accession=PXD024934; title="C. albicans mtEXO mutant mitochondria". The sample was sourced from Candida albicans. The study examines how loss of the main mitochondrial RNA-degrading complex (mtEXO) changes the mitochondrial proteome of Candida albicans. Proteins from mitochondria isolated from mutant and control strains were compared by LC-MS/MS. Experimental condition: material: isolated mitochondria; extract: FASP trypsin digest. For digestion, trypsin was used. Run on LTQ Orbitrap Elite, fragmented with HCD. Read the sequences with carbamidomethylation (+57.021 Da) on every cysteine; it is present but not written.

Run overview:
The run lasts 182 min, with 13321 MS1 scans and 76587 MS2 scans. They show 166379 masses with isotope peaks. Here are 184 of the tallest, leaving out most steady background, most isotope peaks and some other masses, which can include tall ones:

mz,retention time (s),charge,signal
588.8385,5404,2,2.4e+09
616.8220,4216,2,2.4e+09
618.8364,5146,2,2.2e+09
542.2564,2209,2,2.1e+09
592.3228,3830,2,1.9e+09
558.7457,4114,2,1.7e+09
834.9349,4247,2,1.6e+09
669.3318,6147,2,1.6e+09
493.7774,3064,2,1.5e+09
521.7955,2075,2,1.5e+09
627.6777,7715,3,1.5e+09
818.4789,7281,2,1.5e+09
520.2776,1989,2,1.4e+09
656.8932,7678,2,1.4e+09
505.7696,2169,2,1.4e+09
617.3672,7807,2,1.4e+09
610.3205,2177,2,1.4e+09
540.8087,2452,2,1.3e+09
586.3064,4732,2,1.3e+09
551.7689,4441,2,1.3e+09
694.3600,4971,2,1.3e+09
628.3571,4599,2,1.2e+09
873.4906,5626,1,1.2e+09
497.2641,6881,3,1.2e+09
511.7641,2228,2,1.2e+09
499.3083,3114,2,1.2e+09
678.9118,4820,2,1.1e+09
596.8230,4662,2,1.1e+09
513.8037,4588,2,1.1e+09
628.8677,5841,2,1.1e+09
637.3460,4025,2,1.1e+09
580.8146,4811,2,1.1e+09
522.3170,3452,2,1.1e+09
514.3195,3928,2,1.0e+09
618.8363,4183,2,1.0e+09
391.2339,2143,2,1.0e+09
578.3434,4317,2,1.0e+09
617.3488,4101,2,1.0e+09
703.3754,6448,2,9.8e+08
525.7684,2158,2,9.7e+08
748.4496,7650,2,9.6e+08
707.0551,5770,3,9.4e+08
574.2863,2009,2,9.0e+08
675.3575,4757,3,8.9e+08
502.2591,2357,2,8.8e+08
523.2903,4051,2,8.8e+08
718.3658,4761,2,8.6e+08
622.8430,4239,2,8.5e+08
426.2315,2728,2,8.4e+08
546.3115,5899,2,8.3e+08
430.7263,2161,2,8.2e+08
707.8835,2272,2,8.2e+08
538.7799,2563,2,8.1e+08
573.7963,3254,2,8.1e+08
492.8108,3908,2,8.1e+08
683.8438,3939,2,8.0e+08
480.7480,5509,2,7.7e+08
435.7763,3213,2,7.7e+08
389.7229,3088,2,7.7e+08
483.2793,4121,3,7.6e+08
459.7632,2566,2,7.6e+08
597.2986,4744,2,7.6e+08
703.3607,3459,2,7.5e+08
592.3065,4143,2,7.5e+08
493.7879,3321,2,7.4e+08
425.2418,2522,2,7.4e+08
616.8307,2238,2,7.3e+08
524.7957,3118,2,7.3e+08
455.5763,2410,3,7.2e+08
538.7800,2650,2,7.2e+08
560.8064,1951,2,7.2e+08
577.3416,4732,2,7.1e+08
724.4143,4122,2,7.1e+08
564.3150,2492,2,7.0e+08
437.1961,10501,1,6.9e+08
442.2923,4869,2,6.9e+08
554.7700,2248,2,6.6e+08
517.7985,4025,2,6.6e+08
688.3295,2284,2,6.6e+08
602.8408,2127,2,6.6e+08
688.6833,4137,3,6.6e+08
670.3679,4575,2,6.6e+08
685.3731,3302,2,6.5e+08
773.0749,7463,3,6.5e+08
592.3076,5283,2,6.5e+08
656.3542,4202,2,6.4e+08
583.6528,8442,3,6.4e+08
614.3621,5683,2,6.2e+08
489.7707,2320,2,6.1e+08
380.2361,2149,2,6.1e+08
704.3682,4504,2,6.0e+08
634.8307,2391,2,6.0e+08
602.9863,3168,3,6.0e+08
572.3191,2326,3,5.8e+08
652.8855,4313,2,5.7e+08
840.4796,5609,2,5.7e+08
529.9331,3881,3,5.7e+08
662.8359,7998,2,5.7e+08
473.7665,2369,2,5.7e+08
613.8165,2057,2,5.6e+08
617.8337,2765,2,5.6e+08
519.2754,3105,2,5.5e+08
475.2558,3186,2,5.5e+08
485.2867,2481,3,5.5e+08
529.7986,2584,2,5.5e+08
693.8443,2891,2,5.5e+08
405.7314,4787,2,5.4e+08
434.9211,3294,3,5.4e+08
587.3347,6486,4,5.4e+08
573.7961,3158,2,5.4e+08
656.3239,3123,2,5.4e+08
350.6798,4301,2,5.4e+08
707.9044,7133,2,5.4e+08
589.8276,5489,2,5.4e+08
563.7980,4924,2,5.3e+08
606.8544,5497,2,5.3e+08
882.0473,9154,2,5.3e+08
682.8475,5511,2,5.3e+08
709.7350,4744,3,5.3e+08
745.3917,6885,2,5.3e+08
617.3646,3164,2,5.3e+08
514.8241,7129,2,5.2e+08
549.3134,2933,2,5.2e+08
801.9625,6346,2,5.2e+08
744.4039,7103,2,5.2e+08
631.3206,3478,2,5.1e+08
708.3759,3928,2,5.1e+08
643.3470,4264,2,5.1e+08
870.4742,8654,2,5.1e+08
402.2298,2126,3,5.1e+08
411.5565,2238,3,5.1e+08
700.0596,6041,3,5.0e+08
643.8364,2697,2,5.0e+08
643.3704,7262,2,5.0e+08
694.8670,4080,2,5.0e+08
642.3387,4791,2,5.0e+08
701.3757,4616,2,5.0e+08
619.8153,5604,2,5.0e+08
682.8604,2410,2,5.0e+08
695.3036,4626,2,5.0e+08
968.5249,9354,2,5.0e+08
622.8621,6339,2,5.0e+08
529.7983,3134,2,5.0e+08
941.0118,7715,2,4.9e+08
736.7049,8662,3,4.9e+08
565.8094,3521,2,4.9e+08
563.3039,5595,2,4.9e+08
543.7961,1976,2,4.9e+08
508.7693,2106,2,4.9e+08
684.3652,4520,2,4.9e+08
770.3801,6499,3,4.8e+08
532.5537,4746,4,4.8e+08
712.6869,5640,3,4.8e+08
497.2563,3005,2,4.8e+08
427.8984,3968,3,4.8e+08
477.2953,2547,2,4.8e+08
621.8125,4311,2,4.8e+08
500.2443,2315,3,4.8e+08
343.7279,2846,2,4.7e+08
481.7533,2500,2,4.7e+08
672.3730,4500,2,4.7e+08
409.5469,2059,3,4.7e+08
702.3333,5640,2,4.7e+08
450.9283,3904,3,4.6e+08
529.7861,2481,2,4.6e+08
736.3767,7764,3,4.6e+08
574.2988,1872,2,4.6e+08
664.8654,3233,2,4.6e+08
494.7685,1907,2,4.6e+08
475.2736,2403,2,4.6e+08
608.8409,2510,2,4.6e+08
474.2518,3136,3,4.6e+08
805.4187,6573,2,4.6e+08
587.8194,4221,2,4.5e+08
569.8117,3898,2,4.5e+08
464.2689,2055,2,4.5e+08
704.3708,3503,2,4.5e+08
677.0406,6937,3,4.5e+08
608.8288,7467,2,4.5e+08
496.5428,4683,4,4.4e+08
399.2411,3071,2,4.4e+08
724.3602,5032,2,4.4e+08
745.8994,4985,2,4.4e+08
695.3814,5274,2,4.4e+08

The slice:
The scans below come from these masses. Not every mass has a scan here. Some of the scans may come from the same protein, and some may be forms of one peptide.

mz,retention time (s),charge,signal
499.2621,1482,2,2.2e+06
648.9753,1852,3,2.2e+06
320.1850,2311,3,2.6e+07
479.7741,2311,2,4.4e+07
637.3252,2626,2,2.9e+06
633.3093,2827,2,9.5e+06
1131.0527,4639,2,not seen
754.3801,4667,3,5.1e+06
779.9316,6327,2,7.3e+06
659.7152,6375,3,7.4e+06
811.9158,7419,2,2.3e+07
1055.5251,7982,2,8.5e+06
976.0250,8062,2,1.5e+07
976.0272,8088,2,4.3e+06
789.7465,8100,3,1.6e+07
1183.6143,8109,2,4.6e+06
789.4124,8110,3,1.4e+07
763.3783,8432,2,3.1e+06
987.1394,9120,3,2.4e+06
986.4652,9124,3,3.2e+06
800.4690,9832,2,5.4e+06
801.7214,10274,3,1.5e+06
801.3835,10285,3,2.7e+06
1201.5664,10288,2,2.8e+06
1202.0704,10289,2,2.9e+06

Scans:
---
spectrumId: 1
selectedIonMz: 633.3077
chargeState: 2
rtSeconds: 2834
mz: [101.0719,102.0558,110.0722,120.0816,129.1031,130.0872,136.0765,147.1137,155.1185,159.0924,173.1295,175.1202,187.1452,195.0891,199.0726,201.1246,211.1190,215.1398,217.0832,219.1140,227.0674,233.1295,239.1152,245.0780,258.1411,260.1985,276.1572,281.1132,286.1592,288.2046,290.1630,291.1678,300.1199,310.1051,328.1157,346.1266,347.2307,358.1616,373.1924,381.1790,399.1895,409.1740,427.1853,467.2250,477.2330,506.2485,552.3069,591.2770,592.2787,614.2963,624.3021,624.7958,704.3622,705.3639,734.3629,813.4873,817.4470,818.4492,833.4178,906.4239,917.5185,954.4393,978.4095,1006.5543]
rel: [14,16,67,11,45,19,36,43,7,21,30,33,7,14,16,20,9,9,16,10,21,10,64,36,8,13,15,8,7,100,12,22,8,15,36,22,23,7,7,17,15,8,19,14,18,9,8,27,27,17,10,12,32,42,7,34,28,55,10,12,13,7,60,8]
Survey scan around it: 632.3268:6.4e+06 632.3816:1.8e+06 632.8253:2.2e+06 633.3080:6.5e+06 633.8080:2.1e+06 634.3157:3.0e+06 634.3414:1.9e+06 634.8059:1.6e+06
First choice: no peptide assigned

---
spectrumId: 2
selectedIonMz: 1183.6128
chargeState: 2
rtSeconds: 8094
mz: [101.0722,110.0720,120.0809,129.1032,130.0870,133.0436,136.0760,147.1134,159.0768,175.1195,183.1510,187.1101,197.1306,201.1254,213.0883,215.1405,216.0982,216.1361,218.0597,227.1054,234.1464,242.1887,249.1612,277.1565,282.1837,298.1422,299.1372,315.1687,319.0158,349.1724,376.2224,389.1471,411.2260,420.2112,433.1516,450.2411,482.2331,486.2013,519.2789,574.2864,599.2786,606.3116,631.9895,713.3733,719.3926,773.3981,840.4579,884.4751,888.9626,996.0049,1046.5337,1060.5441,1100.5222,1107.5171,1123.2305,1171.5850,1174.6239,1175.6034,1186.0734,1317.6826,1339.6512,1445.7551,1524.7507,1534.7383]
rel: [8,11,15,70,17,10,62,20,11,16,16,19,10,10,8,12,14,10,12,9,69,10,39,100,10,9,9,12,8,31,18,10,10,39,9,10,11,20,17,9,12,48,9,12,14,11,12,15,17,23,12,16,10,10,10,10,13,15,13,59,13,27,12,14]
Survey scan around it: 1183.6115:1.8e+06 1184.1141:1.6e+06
First choice: YLVSQGCIKPLCDLLSVADSK
Certainty: firm
Protein: Importin subunit alpha (CAALFM_C500150CA, A0A1D8PMU8)
Fragment annotation: imm. Q (101.0722), y1-H2O (129.1032), y1-NH3 (130.0870), imm. C(cam) (133.0436), imm. Y (136.0760), y1 (147.1134), int VS (187.1101), int LS (201.1254), int SQ (216.0982), y2-H2O (216.1361), int GC (218.0597), y2 (234.1464), int IK (242.1887), a2 (249.1612), b2 (277.1565), int VSQ (315.1687), y3 (349.1724), b3 (376.2224), int LCD (389.1471), y4 (420.2112), int SQGC (433.1516), int PLCD (486.2013), y5 (519.2789), b5-NH3 (574.2864), y6 (606.3116), y7 (719.3926), y18++ (996.0049), y10 (1107.5171), precursor-H2O++ (1174.6239), y12 (1317.6826), y13 (1445.7551), b13 (1534.7383)

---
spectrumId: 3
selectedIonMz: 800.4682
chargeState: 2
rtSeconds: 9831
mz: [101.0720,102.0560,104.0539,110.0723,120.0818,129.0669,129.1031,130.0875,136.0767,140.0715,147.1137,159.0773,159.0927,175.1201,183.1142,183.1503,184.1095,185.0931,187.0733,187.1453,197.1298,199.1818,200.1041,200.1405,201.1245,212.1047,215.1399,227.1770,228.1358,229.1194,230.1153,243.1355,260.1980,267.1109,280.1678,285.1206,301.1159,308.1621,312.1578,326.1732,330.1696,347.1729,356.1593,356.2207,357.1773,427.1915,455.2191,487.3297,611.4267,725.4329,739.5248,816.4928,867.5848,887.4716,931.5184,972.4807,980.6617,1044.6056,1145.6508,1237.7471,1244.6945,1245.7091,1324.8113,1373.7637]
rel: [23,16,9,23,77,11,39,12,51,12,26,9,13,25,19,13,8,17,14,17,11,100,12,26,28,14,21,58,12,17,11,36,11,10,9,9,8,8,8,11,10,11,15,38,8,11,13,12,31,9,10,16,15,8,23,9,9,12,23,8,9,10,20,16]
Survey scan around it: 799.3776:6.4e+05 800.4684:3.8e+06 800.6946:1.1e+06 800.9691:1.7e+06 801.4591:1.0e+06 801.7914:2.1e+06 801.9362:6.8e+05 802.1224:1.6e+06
First choice: IIEVTLDSLENILK
Certainty: firm
Protein: Importin subunit alpha (CAALFM_C500150CA, A0A1D8PMU8)
Fragment annotation: imm. E (102.0560), y1-H2O (129.1031), y1-NH3 (130.0875), y1 (147.1137), a2 (199.1818), b2 (227.1770), y2 (260.1980), int EVT-H2O (312.1578), int EVT (330.1696), b3 (356.2207), int LEN (357.1773), y4 (487.3297), y7 (816.4928), y8 (931.5184), y9 (1044.6056), y10 (1145.6508), y12 (1373.7637)

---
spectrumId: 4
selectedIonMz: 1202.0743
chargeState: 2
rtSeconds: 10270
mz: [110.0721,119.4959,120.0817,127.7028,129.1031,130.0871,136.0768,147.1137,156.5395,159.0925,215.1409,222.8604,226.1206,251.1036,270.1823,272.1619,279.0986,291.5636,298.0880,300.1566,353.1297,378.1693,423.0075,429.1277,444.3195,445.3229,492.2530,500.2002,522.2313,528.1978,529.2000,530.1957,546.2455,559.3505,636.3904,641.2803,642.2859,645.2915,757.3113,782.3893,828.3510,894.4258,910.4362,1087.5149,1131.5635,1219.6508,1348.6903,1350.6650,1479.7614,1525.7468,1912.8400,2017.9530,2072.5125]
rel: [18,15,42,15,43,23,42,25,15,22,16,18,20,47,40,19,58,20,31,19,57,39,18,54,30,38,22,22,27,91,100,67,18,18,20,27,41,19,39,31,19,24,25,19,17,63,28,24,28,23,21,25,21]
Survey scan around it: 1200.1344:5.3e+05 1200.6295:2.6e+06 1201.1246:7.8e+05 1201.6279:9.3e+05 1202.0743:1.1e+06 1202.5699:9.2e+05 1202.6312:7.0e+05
First choice: DYVLSCNAMEPVLQLFNCTK with an M+1 precursor
Certainty: good
Protein: Importin subunit alpha (CAALFM_C500150CA, A0A1D8PMU8)
Fragment annotation: imm. F (120.0817), y1-H2O (129.1031), y1-NH3 (130.0871), imm. Y (136.0768), y1 (147.1137), a2 (251.1036), b2 (279.0986), b3 (378.1693), y4 (522.2313), y6 (782.3893), y7 (910.4362), y10 (1219.6508), y11 (1348.6903), y12 (1479.7614)

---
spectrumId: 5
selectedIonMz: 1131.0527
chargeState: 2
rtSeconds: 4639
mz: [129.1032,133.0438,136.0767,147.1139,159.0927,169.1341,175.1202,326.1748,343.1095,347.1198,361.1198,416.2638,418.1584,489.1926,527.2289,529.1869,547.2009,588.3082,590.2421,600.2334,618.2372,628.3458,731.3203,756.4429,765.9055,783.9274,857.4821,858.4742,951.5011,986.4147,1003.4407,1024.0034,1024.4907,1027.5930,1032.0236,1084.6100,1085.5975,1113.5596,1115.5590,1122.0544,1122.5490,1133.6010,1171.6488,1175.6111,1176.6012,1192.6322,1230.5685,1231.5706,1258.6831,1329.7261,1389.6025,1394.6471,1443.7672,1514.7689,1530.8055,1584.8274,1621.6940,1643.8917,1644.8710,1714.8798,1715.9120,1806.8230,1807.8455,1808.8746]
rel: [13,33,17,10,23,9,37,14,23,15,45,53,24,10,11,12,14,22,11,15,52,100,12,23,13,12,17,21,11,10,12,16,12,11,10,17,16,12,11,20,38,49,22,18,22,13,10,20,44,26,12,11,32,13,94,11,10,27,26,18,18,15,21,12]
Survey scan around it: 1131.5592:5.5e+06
First choice: EACWAISNASSGGLTKPDQIR
Certainty: good
Protein: Importin subunit alpha (CAALFM_C500150CA, A0A1D8PMU8)
Fragment annotation: imm. C(cam) (133.0438), imm. W (159.0927), y1 (175.1202), b3-H2O (343.1095), int CW (347.1198), b3 (361.1198), y3 (416.2638), int ACW (418.1584), int ACWA (489.1926), b4-H2O (529.1869), b4 (547.2009), a5 (590.2421), b5-H2O (600.2334), b5 (618.2372), y5 (628.3458), b6 (731.3203), y6 (756.4429), y15++ (765.9055), y7 (857.4821), b9-NH3 (986.4147), b9 (1003.4407), y9 (1027.5930), y10 (1084.6100), precursor-H2O++ (1122.0544), precursor-NH3++ (1122.5490), y11 (1171.6488), y12 (1258.6831), y13 (1329.7261), y14 (1443.7672), y15 (1530.8055), y16 (1643.8917)

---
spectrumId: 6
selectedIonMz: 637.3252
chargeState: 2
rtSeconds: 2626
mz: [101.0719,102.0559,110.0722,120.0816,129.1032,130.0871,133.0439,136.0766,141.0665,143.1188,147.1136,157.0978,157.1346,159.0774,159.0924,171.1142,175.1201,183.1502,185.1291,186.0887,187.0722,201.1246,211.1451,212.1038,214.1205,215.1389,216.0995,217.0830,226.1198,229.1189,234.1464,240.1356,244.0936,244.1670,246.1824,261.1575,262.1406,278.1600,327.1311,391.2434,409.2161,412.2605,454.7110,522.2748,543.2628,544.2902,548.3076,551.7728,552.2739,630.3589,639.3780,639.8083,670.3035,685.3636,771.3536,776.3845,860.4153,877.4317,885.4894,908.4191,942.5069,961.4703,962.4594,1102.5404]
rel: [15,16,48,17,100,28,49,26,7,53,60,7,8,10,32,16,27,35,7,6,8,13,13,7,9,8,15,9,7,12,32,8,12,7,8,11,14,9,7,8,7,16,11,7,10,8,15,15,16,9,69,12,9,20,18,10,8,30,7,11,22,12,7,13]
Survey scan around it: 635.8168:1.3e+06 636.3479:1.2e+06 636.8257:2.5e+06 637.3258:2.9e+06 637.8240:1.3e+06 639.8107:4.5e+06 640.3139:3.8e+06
First choice: GLCGSIHSQVSK with an M+1 precursor
Certainty: good
Protein: ATP synthase subunit gamma (ATP3, A0A1D8PRY3)
Fragment annotation: imm. Q (101.0719), imm. H (110.0722), y1-H2O (129.1032), y1-NH3 (130.0871), imm. C(cam) (133.0439), a2 (143.1188), y1 (147.1136), b2 (171.1142), y2 (234.1464), y10-NH3++ (543.2628), y5 (548.3076), y10++ (551.7728), y10++ iso1 (552.2739), y6 (685.3636), y8 (885.4894), y9 (942.5069), y10 (1102.5404)

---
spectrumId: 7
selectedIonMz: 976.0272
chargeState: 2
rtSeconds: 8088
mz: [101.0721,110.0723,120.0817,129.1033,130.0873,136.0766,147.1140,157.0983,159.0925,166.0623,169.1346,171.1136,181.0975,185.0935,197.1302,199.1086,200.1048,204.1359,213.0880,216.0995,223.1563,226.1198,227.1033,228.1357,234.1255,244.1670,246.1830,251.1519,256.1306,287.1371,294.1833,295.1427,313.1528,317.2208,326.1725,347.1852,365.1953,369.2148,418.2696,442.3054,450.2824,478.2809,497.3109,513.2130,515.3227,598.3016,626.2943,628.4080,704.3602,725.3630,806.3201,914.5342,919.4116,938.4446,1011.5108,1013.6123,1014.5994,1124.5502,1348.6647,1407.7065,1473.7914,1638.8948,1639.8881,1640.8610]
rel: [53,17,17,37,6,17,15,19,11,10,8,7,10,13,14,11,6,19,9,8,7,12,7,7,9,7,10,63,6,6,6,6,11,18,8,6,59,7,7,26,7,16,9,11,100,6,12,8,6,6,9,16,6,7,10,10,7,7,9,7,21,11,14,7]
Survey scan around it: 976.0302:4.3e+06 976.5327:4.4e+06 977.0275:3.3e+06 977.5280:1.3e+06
First choice: SPQPDWNIVSQAIPTLGK
Certainty: firm
Protein: Importin subunit alpha (CAALFM_C500150CA, A0A1D8PMU8)
Fragment annotation: imm. Q (101.0721), y1-H2O (129.1033), y1-NH3 (130.0873), y1 (147.1140), a2 (157.0983), imm. W (159.0925), b2 (185.0935), y2 (204.1359), int SQA (287.1371), b3-H2O (295.1427), b3 (313.1528), y3 (317.2208), int PTLG (369.2148), y4 (418.2696), y5-H2O (497.3109), int PDWN (513.2130), y5 (515.3227), int PDWNI (626.2943), y6 (628.4080), int PDWNIV (725.3630), y9 (914.5342), b8 (938.4446), y10 (1013.6123), b10 (1124.5502), y15 (1638.8948), y15 iso1 (1639.8881)

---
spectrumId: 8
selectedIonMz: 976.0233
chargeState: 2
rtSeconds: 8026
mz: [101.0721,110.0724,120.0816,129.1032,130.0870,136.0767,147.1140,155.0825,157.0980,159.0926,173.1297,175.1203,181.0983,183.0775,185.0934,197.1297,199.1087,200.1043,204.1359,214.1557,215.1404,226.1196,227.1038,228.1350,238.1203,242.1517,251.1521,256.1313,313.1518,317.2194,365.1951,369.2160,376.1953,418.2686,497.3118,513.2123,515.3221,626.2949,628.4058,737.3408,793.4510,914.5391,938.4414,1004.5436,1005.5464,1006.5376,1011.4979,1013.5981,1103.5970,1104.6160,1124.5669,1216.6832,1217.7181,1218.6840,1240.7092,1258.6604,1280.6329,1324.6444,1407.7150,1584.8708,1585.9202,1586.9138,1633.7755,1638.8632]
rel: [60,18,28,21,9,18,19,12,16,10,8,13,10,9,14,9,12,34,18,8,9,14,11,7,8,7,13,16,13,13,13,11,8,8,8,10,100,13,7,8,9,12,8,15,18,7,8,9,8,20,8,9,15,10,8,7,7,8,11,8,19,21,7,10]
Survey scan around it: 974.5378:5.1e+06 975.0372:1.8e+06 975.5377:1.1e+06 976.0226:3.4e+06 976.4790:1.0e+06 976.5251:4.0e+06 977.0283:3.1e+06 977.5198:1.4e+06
The same precursor as scan 7. Recurring here: that scan's y1, y2, y3, y4, y5, y6, y9 and y10.
First choice: SPQPDWNIVSQAIPTLGK
Certainty: firm
Protein: Importin subunit alpha (CAALFM_C500150CA, A0A1D8PMU8)
Fragment annotation: imm. Q (101.0721), y1-H2O (129.1032), y1-NH3 (130.0870), y1 (147.1140), a2 (157.0980), imm. W (159.0926), b2 (185.0934), y2 (204.1359), b3 (313.1518), y3 (317.2194), int PTLG (369.2160), y4 (418.2686), y5-H2O (497.3118), int PDWN (513.2123), y5 (515.3221), int PDWNI (626.2949), y6 (628.4058), y9 (914.5391), b8 (938.4414), y10 (1013.5981)

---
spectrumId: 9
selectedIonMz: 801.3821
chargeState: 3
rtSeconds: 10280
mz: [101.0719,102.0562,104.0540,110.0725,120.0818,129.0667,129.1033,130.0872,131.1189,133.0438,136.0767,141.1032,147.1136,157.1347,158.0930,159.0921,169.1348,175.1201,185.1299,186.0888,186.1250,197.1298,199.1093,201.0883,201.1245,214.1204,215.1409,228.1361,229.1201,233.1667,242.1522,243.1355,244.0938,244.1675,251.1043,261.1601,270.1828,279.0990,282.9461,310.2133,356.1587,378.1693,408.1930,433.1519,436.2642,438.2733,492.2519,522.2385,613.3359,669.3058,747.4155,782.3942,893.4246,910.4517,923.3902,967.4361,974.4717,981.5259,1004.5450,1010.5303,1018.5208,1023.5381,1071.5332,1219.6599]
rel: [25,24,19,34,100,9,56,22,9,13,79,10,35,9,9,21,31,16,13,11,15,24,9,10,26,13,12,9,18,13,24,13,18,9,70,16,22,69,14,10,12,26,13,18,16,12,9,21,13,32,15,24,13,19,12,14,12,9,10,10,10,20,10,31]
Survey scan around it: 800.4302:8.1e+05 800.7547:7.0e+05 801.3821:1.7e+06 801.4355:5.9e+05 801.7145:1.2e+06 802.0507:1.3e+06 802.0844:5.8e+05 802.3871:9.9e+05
First choice: DYVLSCNAMEPVLQLFNCTK
Certainty: firm
Protein: Importin subunit alpha (CAALFM_C500150CA, A0A1D8PMU8)
Fragment annotation: imm. Q (101.0719), imm. E (102.0562), imm. M (104.0540), imm. F (120.0818), y1-H2O (129.1033), y1-NH3 (130.0872), imm. C(cam) (133.0438), imm. Y (136.0767), y1 (147.1136), int NA-CO (158.0930), int PV-CO (169.1348), int NA (186.0888), int PV (197.1298), int LS (201.1245), int LF-CO (233.1667), int LQ (242.1522), a2 (251.1043), int LF (261.1601), b2 (279.0990), int PVL (310.2133), b3 (378.1693), y3 (408.1930), int SCNA (433.1519), int PVLQ (438.2733), y4 (522.2385), y5 (669.3058), y6 (782.3942), y7-NH3 (893.4246), y7 (910.4517), b8 (923.3902), y8 (1023.5381), y10 (1219.6599)

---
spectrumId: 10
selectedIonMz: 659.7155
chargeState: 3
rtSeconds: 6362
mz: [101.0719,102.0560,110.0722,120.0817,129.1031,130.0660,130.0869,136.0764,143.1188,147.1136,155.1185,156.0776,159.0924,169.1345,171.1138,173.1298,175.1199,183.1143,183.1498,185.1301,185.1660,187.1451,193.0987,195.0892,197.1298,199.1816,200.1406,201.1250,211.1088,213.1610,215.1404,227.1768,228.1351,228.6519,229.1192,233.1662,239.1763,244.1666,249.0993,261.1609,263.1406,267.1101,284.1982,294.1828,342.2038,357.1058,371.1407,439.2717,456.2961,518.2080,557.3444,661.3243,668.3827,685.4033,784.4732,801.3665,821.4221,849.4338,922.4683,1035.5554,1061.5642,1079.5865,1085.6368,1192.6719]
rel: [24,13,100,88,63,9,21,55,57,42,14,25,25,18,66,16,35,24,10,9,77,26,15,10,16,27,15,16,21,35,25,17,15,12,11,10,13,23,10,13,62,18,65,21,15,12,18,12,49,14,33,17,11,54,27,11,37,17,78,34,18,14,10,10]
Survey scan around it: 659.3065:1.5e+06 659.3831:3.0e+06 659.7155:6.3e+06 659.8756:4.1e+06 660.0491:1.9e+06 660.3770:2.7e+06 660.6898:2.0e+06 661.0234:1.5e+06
First choice: LVELLGHESTLVQTPALR with an M+1 precursor
Certainty: firm
Protein: Importin subunit alpha (CAALFM_C500150CA, A0A1D8PMU8)
Fragment annotation: imm. Q (101.0719), imm. E (102.0560), imm. H (110.0722), y1 (175.1199), a2 (185.1660), b2 (213.1610), y4++ (228.6519), int LLG (284.1982), b3 (342.2038), y4-NH3 (439.2717), y4 (456.2961), y5 (557.3444), y6-NH3 (668.3827), y6 (685.4033), y7 (784.4732), b10-H2O (1061.5642), b10 (1079.5865), y10 (1085.6368), b11 (1192.6719)

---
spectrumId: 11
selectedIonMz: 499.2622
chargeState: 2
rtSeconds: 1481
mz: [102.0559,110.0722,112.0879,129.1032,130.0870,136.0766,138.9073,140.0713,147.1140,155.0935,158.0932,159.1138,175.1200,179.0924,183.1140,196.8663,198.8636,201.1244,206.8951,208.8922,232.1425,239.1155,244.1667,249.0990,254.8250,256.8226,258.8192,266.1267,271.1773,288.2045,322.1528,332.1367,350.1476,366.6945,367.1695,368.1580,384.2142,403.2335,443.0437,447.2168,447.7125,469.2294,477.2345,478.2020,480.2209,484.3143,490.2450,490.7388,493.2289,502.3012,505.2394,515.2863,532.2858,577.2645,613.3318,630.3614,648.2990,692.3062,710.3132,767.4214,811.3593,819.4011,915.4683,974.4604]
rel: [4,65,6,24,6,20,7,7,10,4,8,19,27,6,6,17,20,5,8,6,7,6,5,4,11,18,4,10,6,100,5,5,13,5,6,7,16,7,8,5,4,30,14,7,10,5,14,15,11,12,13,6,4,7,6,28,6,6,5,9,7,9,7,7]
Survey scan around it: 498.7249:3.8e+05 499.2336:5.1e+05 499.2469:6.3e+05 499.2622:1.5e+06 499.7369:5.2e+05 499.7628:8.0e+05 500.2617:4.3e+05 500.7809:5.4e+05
First choice: ETHQVDLR
Certainty: good
Protein: Importin subunit alpha (CAALFM_C500150CA, A0A1D8PMU8)
Fragment annotation: a1 (102.0559), imm. H (110.0722), imm. R-NH3 (112.0879), y1-NH3 (158.0932), y1 (175.1200), int TH (239.1155), int HQ (266.1267), y2-NH3 (271.1773), y2 (288.2045), b3-H2O (350.1476), b3 (368.1580), y6++ (384.2142), y3 (403.2335), int HQVD (480.2209), y4 (502.3012), y5-NH3 (613.3318), y5 (630.3614), b6-H2O (692.3062), b6 (710.3132), y6 (767.4214)

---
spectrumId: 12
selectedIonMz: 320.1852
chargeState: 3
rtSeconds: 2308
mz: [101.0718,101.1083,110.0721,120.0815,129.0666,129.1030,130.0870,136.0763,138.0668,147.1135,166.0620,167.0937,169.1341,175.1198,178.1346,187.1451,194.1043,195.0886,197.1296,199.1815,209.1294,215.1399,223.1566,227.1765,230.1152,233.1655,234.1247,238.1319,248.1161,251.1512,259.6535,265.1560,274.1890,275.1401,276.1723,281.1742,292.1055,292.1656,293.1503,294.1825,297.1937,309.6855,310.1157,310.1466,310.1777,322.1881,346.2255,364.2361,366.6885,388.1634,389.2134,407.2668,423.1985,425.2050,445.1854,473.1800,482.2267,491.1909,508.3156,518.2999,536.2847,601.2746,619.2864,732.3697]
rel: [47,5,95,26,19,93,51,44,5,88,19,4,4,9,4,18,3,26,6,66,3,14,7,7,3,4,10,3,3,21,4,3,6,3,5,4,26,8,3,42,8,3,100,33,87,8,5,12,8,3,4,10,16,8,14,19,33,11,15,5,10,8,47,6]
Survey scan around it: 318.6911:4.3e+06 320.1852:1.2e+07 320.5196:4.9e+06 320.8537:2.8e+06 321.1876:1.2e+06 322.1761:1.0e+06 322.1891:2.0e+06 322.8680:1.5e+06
First choice: LLIHGDYK
Certainty: firm
Protein: Importin subunit alpha (CAALFM_C500150CA, A0A1D8PMU8)
Fragment annotation: imm. K (101.1083), imm. H (110.0721), y1-H2O (129.1030), y1-NH3 (130.0870), imm. Y (136.0763), y1 (147.1135), int HG-CO (167.0937), int HG (195.0886), a2 (199.1815), int IH-CO (223.1566), b2 (227.1765), int IH (251.1512), y2-H2O (292.1656), y2-NH3 (293.1503), int HGD (310.1157), y5++ (310.1466), y2 (310.1777), int LIH (364.2361), y6++ (366.6885), int IHGD (423.1985), y3 (425.2050), int HGDY (473.1800), y4 (482.2267), y5-H2O (601.2746), y5 (619.2864), y6 (732.3697)

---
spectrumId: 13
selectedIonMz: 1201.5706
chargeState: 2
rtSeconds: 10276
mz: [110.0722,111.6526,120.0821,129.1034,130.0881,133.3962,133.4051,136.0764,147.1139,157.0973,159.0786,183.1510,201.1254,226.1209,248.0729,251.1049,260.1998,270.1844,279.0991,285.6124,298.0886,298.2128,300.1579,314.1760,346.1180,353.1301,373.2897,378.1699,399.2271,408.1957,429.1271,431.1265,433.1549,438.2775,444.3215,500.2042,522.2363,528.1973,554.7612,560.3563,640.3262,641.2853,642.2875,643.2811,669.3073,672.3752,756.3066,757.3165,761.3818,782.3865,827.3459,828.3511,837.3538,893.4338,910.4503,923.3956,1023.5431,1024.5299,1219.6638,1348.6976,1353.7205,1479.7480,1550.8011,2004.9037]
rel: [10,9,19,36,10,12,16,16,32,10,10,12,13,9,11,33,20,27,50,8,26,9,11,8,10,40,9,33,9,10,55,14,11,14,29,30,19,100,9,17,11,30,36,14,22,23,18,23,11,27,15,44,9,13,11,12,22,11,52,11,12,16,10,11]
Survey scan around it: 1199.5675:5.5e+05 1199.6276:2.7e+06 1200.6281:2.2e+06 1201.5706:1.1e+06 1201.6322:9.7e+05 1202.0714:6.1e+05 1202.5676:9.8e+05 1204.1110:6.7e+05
The same neutral mass as scan 9, at another charge and at about the same time. Recurring here: that scan's y1, y3, y4, y5, y6, y7, y8 and y10.
First choice: DYVLSCNAMEPVLQLFNCTK
Certainty: firm
Protein: Importin subunit alpha (CAALFM_C500150CA, A0A1D8PMU8)
Fragment annotation: imm. F (120.0821), y1-H2O (129.1034), y1-NH3 (130.0881), imm. Y (136.0764), y1 (147.1139), a2 (251.1049), b2 (279.0991), int CNA (346.1180), b3 (378.1699), y3 (408.1957), int SCNA (433.1549), int PVLQ (438.2775), y4 (522.2363), y5 (669.3073), y6 (782.3865), y7-NH3 (893.4338), y7 (910.4503), b8 (923.3956), y8 (1023.5431), y10 (1219.6638), y11 (1348.6976), y12 (1479.7480), y13 (1550.8011)

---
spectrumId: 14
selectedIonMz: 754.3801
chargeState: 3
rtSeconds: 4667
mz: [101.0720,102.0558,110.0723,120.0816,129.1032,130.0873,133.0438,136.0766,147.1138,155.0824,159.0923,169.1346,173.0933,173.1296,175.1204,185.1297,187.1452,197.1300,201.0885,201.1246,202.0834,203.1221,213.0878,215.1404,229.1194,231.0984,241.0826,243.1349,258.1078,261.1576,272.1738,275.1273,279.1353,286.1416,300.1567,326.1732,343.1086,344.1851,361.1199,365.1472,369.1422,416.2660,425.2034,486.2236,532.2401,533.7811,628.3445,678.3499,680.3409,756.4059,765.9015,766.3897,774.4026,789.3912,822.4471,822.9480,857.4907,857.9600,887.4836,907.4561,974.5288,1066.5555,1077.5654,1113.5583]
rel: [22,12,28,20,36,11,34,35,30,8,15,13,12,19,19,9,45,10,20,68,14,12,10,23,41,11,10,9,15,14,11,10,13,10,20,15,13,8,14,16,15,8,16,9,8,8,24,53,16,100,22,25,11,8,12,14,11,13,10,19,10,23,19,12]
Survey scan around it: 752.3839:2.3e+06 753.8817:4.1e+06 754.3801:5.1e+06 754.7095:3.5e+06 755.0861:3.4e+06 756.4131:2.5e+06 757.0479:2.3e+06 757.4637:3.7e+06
The same neutral mass as scan 5, in a different charge state and at about the same time. The peaks in common include scan 5's b3, y1, y3, y5, y7 and y15++.
First choice: EACWAISNASSGGLTKPDQIR
Certainty: good
Protein: Importin subunit alpha (CAALFM_C500150CA, A0A1D8PMU8)
Fragment annotation: imm. Q (101.0720), a1 (102.0558), imm. C(cam) (133.0438), imm. W (159.0923), a2 (173.0933), y1 (175.1204), b2 (201.0885), b3-H2O (343.1086), b3 (361.1199), y3 (416.2660), y5 (628.3445), y15++ (765.9015), y16++ (822.4471), y16++ iso1 (822.9480), y7 (857.4907), y17++ (857.9600)
Likely interfering peptide: DIAEGLTQPGVYDK, charge 2, m/z 753.38; its peaks: y1 (147.1138), b2 (229.1194), b3 (300.1567), y3 (425.2034), b5 (486.2236), y6 (678.3499), y8 (907.4561), y10 (1077.5654)

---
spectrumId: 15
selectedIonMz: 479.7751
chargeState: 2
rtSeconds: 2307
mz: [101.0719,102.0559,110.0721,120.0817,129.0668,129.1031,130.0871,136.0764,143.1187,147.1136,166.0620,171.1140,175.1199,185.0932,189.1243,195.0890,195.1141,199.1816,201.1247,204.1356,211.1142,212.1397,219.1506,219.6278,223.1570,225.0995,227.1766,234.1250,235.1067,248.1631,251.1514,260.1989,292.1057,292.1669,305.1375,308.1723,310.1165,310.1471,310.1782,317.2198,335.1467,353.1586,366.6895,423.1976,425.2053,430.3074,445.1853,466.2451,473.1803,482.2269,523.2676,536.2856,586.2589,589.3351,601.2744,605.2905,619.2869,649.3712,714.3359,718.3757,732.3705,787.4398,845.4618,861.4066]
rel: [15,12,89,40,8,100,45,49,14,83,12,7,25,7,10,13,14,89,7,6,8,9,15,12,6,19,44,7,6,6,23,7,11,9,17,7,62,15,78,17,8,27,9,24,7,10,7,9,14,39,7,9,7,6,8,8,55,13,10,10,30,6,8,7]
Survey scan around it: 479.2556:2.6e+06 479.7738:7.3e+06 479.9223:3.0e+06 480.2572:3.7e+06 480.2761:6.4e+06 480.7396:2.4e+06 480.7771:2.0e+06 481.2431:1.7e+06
Same neutral mass as scan 12, at another charge and at about the same time. Recurring here: scan 12's y1, y2, y3, y4, y5, y5++, y6 and y6++.
First choice: LLIHGDYK
Certainty: firm
Protein: Importin subunit alpha (CAALFM_C500150CA, A0A1D8PMU8)
Fragment annotation: imm. H (110.0721), y1-H2O (129.1031), y1-NH3 (130.0871), imm. Y (136.0764), y1 (147.1136), int HG (195.0890), a2 (199.1816), int IH-CO (223.1570), b2 (227.1766), int IH (251.1514), y2-H2O (292.1669), int IHG (308.1723), int HGD (310.1165), y5++ (310.1471), y2 (310.1782), y6++ (366.6895), int IHGD (423.1976), y3 (425.2053), int HGDY (473.1803), y4 (482.2269), y5-H2O (601.2744), y5 (619.2869), b6 (649.3712), y6 (732.3705), y7 (845.4618)

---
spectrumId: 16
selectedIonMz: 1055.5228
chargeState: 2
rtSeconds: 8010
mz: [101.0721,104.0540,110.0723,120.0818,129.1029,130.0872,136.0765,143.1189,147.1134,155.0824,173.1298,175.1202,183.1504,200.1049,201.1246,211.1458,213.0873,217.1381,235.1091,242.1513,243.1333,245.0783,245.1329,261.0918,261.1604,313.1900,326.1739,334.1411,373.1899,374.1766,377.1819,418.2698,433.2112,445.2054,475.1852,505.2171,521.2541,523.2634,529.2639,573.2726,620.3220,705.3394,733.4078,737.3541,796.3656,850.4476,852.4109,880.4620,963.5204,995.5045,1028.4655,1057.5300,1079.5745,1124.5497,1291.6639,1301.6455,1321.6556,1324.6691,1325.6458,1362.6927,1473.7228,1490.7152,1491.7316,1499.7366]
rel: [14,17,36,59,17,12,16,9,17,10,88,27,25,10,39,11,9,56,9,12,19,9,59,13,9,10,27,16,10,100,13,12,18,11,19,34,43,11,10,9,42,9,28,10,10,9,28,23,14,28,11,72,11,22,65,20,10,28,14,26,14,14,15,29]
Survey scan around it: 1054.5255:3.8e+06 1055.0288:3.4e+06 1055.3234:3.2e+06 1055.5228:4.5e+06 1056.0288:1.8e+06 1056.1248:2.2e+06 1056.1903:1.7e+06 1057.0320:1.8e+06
First choice: MLEMIQ(deam)APDFDSQLAATVK with an M+1 precursor
Certainty: good
Protein: Importin subunit alpha (CAALFM_C500150CA, A0A1D8PMU8)
Fragment annotation: imm. Q (101.0721), imm. M (104.0540), imm. F (120.0818), y1-H2O (129.1029), y1-NH3 (130.0872), y1 (147.1134), a2 (217.1381), b2 (245.1329), int QLA (313.1900), b3 (374.1766), y4 (418.2698), int PDFD (475.1852), b4 (505.2171), y10 (1079.5745), y12 (1291.6639), y13 (1362.6927), y14-H2O (1473.7228), y14 (1491.7316)

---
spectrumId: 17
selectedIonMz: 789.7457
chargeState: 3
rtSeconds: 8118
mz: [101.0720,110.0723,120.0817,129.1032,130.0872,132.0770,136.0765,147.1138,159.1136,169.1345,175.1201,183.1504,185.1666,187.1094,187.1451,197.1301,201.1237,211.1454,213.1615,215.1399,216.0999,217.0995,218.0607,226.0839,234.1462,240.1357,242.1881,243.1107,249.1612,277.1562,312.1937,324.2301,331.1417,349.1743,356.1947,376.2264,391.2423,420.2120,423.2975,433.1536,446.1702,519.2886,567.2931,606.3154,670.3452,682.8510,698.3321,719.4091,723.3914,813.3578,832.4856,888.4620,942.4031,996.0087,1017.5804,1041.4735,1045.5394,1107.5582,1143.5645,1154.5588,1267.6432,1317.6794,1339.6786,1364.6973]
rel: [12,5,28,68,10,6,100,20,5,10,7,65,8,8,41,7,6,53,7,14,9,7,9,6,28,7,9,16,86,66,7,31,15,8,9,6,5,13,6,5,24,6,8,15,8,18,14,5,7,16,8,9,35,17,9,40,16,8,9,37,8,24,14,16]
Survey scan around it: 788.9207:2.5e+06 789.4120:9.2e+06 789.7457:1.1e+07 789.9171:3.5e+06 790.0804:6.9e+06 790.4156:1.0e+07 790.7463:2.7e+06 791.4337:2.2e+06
First choice: YLVSQGCIKPLCDLLSVADSK with an M+1 precursor
Certainty: firm
Protein: Importin subunit alpha (CAALFM_C500150CA, A0A1D8PMU8)
Fragment annotation: imm. Q (101.0720), y1-H2O (129.1032), y1-NH3 (130.0872), imm. Y (136.0765), y1 (147.1138), y2 (234.1462), a2 (249.1612), b2 (277.1562), y3 (349.1743), b3 (376.2264), y4 (420.2120), int SQGC (433.1536), y6 (606.3154), y13++ (723.3914), y8 (832.4856), y16++ (888.4620), y18++ (996.0087), y19++ (1045.5394), y12 (1317.6794)

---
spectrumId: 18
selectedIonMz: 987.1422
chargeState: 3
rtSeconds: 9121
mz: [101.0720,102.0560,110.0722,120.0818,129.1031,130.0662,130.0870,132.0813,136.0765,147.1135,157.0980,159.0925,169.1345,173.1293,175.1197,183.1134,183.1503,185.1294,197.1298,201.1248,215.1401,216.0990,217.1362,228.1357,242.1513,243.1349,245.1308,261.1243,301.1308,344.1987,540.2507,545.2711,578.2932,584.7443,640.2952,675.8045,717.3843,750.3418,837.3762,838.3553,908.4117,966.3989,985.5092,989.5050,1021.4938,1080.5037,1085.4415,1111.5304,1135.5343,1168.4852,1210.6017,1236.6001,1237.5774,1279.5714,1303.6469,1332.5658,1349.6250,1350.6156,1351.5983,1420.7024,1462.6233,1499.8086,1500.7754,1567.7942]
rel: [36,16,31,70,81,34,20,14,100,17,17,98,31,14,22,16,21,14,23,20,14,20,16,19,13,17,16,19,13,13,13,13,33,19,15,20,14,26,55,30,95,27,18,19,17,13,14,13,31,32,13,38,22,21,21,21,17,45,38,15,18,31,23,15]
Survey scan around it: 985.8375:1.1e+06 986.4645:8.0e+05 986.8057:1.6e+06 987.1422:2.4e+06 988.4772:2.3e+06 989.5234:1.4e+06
First choice: EDHPDMLQLEAAWALTNIASGDSSQTR with an M+3 precursor
Certainty: firm
Protein: Importin subunit alpha (CAALFM_C500150CA, A0A1D8PMU8)
Fragment annotation: imm. Q (101.0720), a1 (102.0560), imm. H (110.0722), imm. W (159.0925), y1 (175.1197), int ASG (216.0990), b9++ (540.2507), y5 (578.2932), b11++ (640.2952), b12++ (675.8045), y7 (750.3418), y8 (837.3762), b7 (838.3553), y9 (908.4117), b8 (966.3989), y10 (1021.4938), y11 (1135.5343), y12 (1236.6001), b11 (1279.5714), b12-H2O (1332.5658), b12 (1350.6156), y14 (1420.7024)

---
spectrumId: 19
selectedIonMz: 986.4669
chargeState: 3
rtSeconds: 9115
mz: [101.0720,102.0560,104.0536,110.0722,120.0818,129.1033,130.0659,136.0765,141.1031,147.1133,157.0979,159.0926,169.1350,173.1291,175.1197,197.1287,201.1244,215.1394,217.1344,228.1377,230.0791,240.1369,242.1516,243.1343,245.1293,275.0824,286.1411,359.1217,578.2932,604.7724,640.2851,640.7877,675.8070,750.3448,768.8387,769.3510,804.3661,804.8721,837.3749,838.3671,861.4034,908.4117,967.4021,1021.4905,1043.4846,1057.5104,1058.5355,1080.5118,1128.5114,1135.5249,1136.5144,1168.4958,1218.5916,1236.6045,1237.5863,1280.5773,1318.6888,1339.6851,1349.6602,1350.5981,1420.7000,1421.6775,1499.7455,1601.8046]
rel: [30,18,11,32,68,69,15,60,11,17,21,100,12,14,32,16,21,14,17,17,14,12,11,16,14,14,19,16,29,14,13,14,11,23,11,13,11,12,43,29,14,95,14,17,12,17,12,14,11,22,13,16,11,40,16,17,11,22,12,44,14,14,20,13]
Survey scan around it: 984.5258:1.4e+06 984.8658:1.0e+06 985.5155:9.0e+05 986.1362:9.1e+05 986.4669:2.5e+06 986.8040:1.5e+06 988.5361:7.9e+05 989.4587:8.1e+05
First choice: EDHPDMLQLEAAWALTNIASGDSSQTR with an M+1 precursor
Certainty: firm
Protein: Importin subunit alpha (CAALFM_C500150CA, A0A1D8PMU8)
Fragment annotation: imm. Q (101.0720), a1 (102.0560), imm. M (104.0536), imm. H (110.0722), imm. W (159.0926), y1 (175.1197), int LT-H2O (197.1287), int LT (215.1394), int LQ (242.1516), int LE (243.1343), y5 (578.2932), b10++ (604.7724), b11++ (640.2851), b11++ iso1 (640.7877), b12++ (675.8070), y7 (750.3448), b13++ (768.8387), b14++ (804.3661), b14++ iso1 (804.8721), y8 (837.3749), y9 (908.4117), y10 (1021.4905), y11 (1135.5249), y12-H2O (1218.5916), y12 (1236.6045), y13 (1349.6602), b12 (1350.5981), y14 (1420.7000)

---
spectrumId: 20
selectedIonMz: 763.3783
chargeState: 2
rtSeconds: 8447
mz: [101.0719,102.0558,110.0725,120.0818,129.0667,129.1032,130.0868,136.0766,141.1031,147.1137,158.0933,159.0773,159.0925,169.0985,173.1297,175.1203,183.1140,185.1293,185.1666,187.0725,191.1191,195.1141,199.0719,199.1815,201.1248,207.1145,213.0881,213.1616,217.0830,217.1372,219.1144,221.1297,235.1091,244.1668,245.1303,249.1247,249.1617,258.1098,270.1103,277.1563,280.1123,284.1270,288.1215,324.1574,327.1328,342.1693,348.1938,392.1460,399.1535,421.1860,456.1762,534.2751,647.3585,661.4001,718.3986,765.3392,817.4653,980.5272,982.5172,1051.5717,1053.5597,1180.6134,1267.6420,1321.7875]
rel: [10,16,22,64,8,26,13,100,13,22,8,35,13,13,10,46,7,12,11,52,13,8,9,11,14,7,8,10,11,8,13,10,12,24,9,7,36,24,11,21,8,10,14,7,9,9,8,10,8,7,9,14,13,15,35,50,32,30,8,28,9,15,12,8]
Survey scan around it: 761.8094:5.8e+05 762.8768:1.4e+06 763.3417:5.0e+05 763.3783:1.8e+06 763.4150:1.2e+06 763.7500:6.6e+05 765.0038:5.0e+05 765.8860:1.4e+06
First choice: no confident match
A peptide near this m/z would explain some peaks: DAASEAYVAILMDR, charge 2, m/z 762.87; its peaks: y1 (175.1203), b2 (187.0725), b3 (258.1098), y3 (421.1860), y5 (647.3585), y7 (817.4653), y8 (980.5272), y11 (1267.6420)

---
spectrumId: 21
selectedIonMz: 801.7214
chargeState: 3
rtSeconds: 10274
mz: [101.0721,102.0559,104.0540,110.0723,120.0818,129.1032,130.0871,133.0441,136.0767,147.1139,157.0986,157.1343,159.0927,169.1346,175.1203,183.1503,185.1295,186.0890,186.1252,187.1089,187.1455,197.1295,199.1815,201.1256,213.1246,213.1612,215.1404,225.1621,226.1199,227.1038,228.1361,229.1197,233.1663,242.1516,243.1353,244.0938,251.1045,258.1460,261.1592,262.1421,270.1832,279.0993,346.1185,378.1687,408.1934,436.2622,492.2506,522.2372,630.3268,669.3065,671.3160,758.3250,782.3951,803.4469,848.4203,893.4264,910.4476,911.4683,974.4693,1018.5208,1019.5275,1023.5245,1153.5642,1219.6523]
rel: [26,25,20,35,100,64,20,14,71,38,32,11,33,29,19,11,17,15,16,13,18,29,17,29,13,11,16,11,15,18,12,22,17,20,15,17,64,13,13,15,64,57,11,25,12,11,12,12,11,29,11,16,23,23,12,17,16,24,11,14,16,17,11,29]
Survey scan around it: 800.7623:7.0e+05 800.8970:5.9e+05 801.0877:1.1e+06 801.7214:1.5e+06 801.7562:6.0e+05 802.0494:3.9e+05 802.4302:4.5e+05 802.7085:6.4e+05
First choice: DYVLSCNAMEPVLQLFNCTK with an M+1 precursor
Certainty: good
Protein: Importin subunit alpha (CAALFM_C500150CA, A0A1D8PMU8)
Fragment annotation: imm. Q (101.0721), imm. E (102.0559), imm. M (104.0540), imm. F (120.0818), y1-H2O (129.1032), y1-NH3 (130.0871), imm. C(cam) (133.0441), imm. Y (136.0767), y1 (147.1139), a2 (251.1045), b2 (279.0993), int CNA (346.1185), b3 (378.1687), y3 (408.1934), y4 (522.2372), y5 (669.3065), y6 (782.3951), y7-NH3 (893.4264), y7 (910.4476), y10 (1219.6523)

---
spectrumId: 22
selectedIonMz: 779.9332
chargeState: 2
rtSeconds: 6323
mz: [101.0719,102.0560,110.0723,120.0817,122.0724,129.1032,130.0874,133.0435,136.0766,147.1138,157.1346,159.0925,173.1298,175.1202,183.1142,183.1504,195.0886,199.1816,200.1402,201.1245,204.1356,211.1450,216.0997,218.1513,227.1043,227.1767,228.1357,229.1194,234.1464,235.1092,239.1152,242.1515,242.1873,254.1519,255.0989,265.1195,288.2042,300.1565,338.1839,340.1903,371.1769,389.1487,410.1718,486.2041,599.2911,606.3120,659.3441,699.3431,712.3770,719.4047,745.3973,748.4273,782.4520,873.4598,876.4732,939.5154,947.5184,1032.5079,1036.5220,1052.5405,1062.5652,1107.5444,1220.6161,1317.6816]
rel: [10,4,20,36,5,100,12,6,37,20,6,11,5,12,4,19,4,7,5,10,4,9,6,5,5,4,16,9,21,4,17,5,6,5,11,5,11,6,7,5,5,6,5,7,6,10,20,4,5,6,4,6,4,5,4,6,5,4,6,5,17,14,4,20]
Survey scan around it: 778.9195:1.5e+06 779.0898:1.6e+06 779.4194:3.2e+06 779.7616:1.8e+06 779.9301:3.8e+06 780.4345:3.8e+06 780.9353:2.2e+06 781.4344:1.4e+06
Relative to scan 2, this peptide measures about 807.36 Da lighter. The peaks in common include scan 2's y1, y2, y6, y7 and y12.
First choice: IKPLCDLLSVADSK
Certainty: firm
Protein: Importin subunit alpha (CAALFM_C500150CA, A0A1D8PMU8)
Fragment annotation: y1-H2O (129.1032), y1-NH3 (130.0874), imm. C(cam) (133.0435), y1 (147.1138), y2 (234.1464), b2 (242.1873), int PLC (371.1769), int LCD (389.1487), int PLCD (486.2041), int PLCDL (599.2911), y6 (606.3120), y12++ (659.3441), int PLCDLL (712.3770), y7 (719.4047), y9 (947.5184), y10 (1107.5444), y11 (1220.6161), y12 (1317.6816)

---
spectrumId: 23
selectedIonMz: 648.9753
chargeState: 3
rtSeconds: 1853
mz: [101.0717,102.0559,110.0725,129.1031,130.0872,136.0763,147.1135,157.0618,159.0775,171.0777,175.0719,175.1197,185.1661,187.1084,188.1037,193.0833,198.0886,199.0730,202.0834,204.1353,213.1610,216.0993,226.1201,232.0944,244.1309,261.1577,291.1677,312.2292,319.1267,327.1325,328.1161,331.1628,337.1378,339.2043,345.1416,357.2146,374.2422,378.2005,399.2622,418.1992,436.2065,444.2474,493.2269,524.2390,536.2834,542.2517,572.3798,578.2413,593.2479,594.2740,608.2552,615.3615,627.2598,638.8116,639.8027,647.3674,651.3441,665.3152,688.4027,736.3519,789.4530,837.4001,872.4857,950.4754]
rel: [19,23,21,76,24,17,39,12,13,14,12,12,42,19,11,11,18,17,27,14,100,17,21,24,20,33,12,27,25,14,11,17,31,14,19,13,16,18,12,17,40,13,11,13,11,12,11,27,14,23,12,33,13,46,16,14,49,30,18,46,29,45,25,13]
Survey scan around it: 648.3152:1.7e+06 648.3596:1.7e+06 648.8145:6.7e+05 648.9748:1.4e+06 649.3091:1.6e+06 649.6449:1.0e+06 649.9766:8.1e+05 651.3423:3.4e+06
First choice: SNSSHEANNNTTSNLINK
Certainty: good
Protein: Carboxylic ester hydrolase (CAALFM_C207410WA, Q59U61)
Fragment annotation: imm. E (102.0559), imm. H (110.0725), y1-H2O (129.1031), y1-NH3 (130.0872), y1 (147.1135), b2 (202.0834), y2-NH3 (244.1309), y2 (261.1577), y3-NH3 (357.2146), y3 (374.2422), y6 (688.4027), y7 (789.4530), y8-H2O (872.4857)
Likely interfering peptide: QSELTAATDSSGK, charge 2, m/z 647.81; its peaks: y2 (204.1353), b2 (216.0993), y3 (291.1677), b3 (345.1416), y4 (378.2005), y5 (493.2269), y6 (594.2740), y7 (665.3152), y8 (736.3519), y9 (837.4001)

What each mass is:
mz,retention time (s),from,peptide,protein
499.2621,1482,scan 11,ETHQVDLR,Importin subunit alpha (A0A1D8PMU8)
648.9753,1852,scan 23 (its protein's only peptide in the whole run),SNSSHEANNNTTSNLINK,Carboxylic ester hydrolase (Q59U61) (rests on one peptide)
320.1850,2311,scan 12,LLIHGDYK,Importin subunit alpha (A0A1D8PMU8)
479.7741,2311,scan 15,LLIHGDYK,Importin subunit alpha (A0A1D8PMU8)
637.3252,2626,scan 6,GLCGSIHSQVSK with an M+1 precursor,ATP3
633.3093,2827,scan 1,unassigned,-
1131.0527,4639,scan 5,EACWAISNASSGGLTKPDQIR,Importin subunit alpha (A0A1D8PMU8)
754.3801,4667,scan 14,EACWAISNASSGGLTKPDQIR,Importin subunit alpha (A0A1D8PMU8)
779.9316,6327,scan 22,IKPLCDLLSVADSK,Importin subunit alpha (A0A1D8PMU8)
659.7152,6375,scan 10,LVELLGHESTLVQTPALR with an M+1 precursor,Importin subunit alpha (A0A1D8PMU8)
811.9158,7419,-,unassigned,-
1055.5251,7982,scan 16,MLEMIQ(deam)APDFDSQLAATVK with an M+1 precursor,Importin subunit alpha (A0A1D8PMU8)
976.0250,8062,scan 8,SPQPDWNIVSQAIPTLGK,Importin subunit alpha (A0A1D8PMU8)
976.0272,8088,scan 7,SPQPDWNIVSQAIPTLGK,Importin subunit alpha (A0A1D8PMU8)
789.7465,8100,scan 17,YLVSQGCIKPLCDLLSVADSK with an M+1 precursor,Importin subunit alpha (A0A1D8PMU8)
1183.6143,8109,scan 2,YLVSQGCIKPLCDLLSVADSK,Importin subunit alpha (A0A1D8PMU8)
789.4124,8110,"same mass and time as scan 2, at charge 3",YLVSQGCIKPLCDLLSVADSK,Importin subunit alpha (A0A1D8PMU8)
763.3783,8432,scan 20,unassigned,-
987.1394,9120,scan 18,EDHPDMLQLEAAWALTNIASGDSSQTR with an M+3 precursor,Importin subunit alpha (A0A1D8PMU8)
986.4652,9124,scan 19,EDHPDMLQLEAAWALTNIASGDSSQTR with an M+1 precursor,Importin subunit alpha (A0A1D8PMU8)
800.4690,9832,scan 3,IIEVTLDSLENILK,Importin subunit alpha (A0A1D8PMU8)
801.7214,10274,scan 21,DYVLSCNAMEPVLQLFNCTK with an M+1 precursor,Importin subunit alpha (A0A1D8PMU8)
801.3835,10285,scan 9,DYVLSCNAMEPVLQLFNCTK,Importin subunit alpha (A0A1D8PMU8)
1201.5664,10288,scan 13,DYVLSCNAMEPVLQLFNCTK,Importin subunit alpha (A0A1D8PMU8)
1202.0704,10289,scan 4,DYVLSCNAMEPVLQLFNCTK with an M+1 precursor,Importin subunit alpha (A0A1D8PMU8)

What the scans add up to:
- Scans 2, 3, 4, 5, 7, 8, 9, 10, 11, 12, 13, 14, 15, 16, 17, 18, 19, 21 and 22: 11 peptides of Importin subunit alpha (CAALFM_C500150CA, A0A1D8PMU8). These scans cover residues 34-41, 90-108, 139-165, 207-226, 245-262, 302-319, 389-396 and 400-455 of its 543 residues.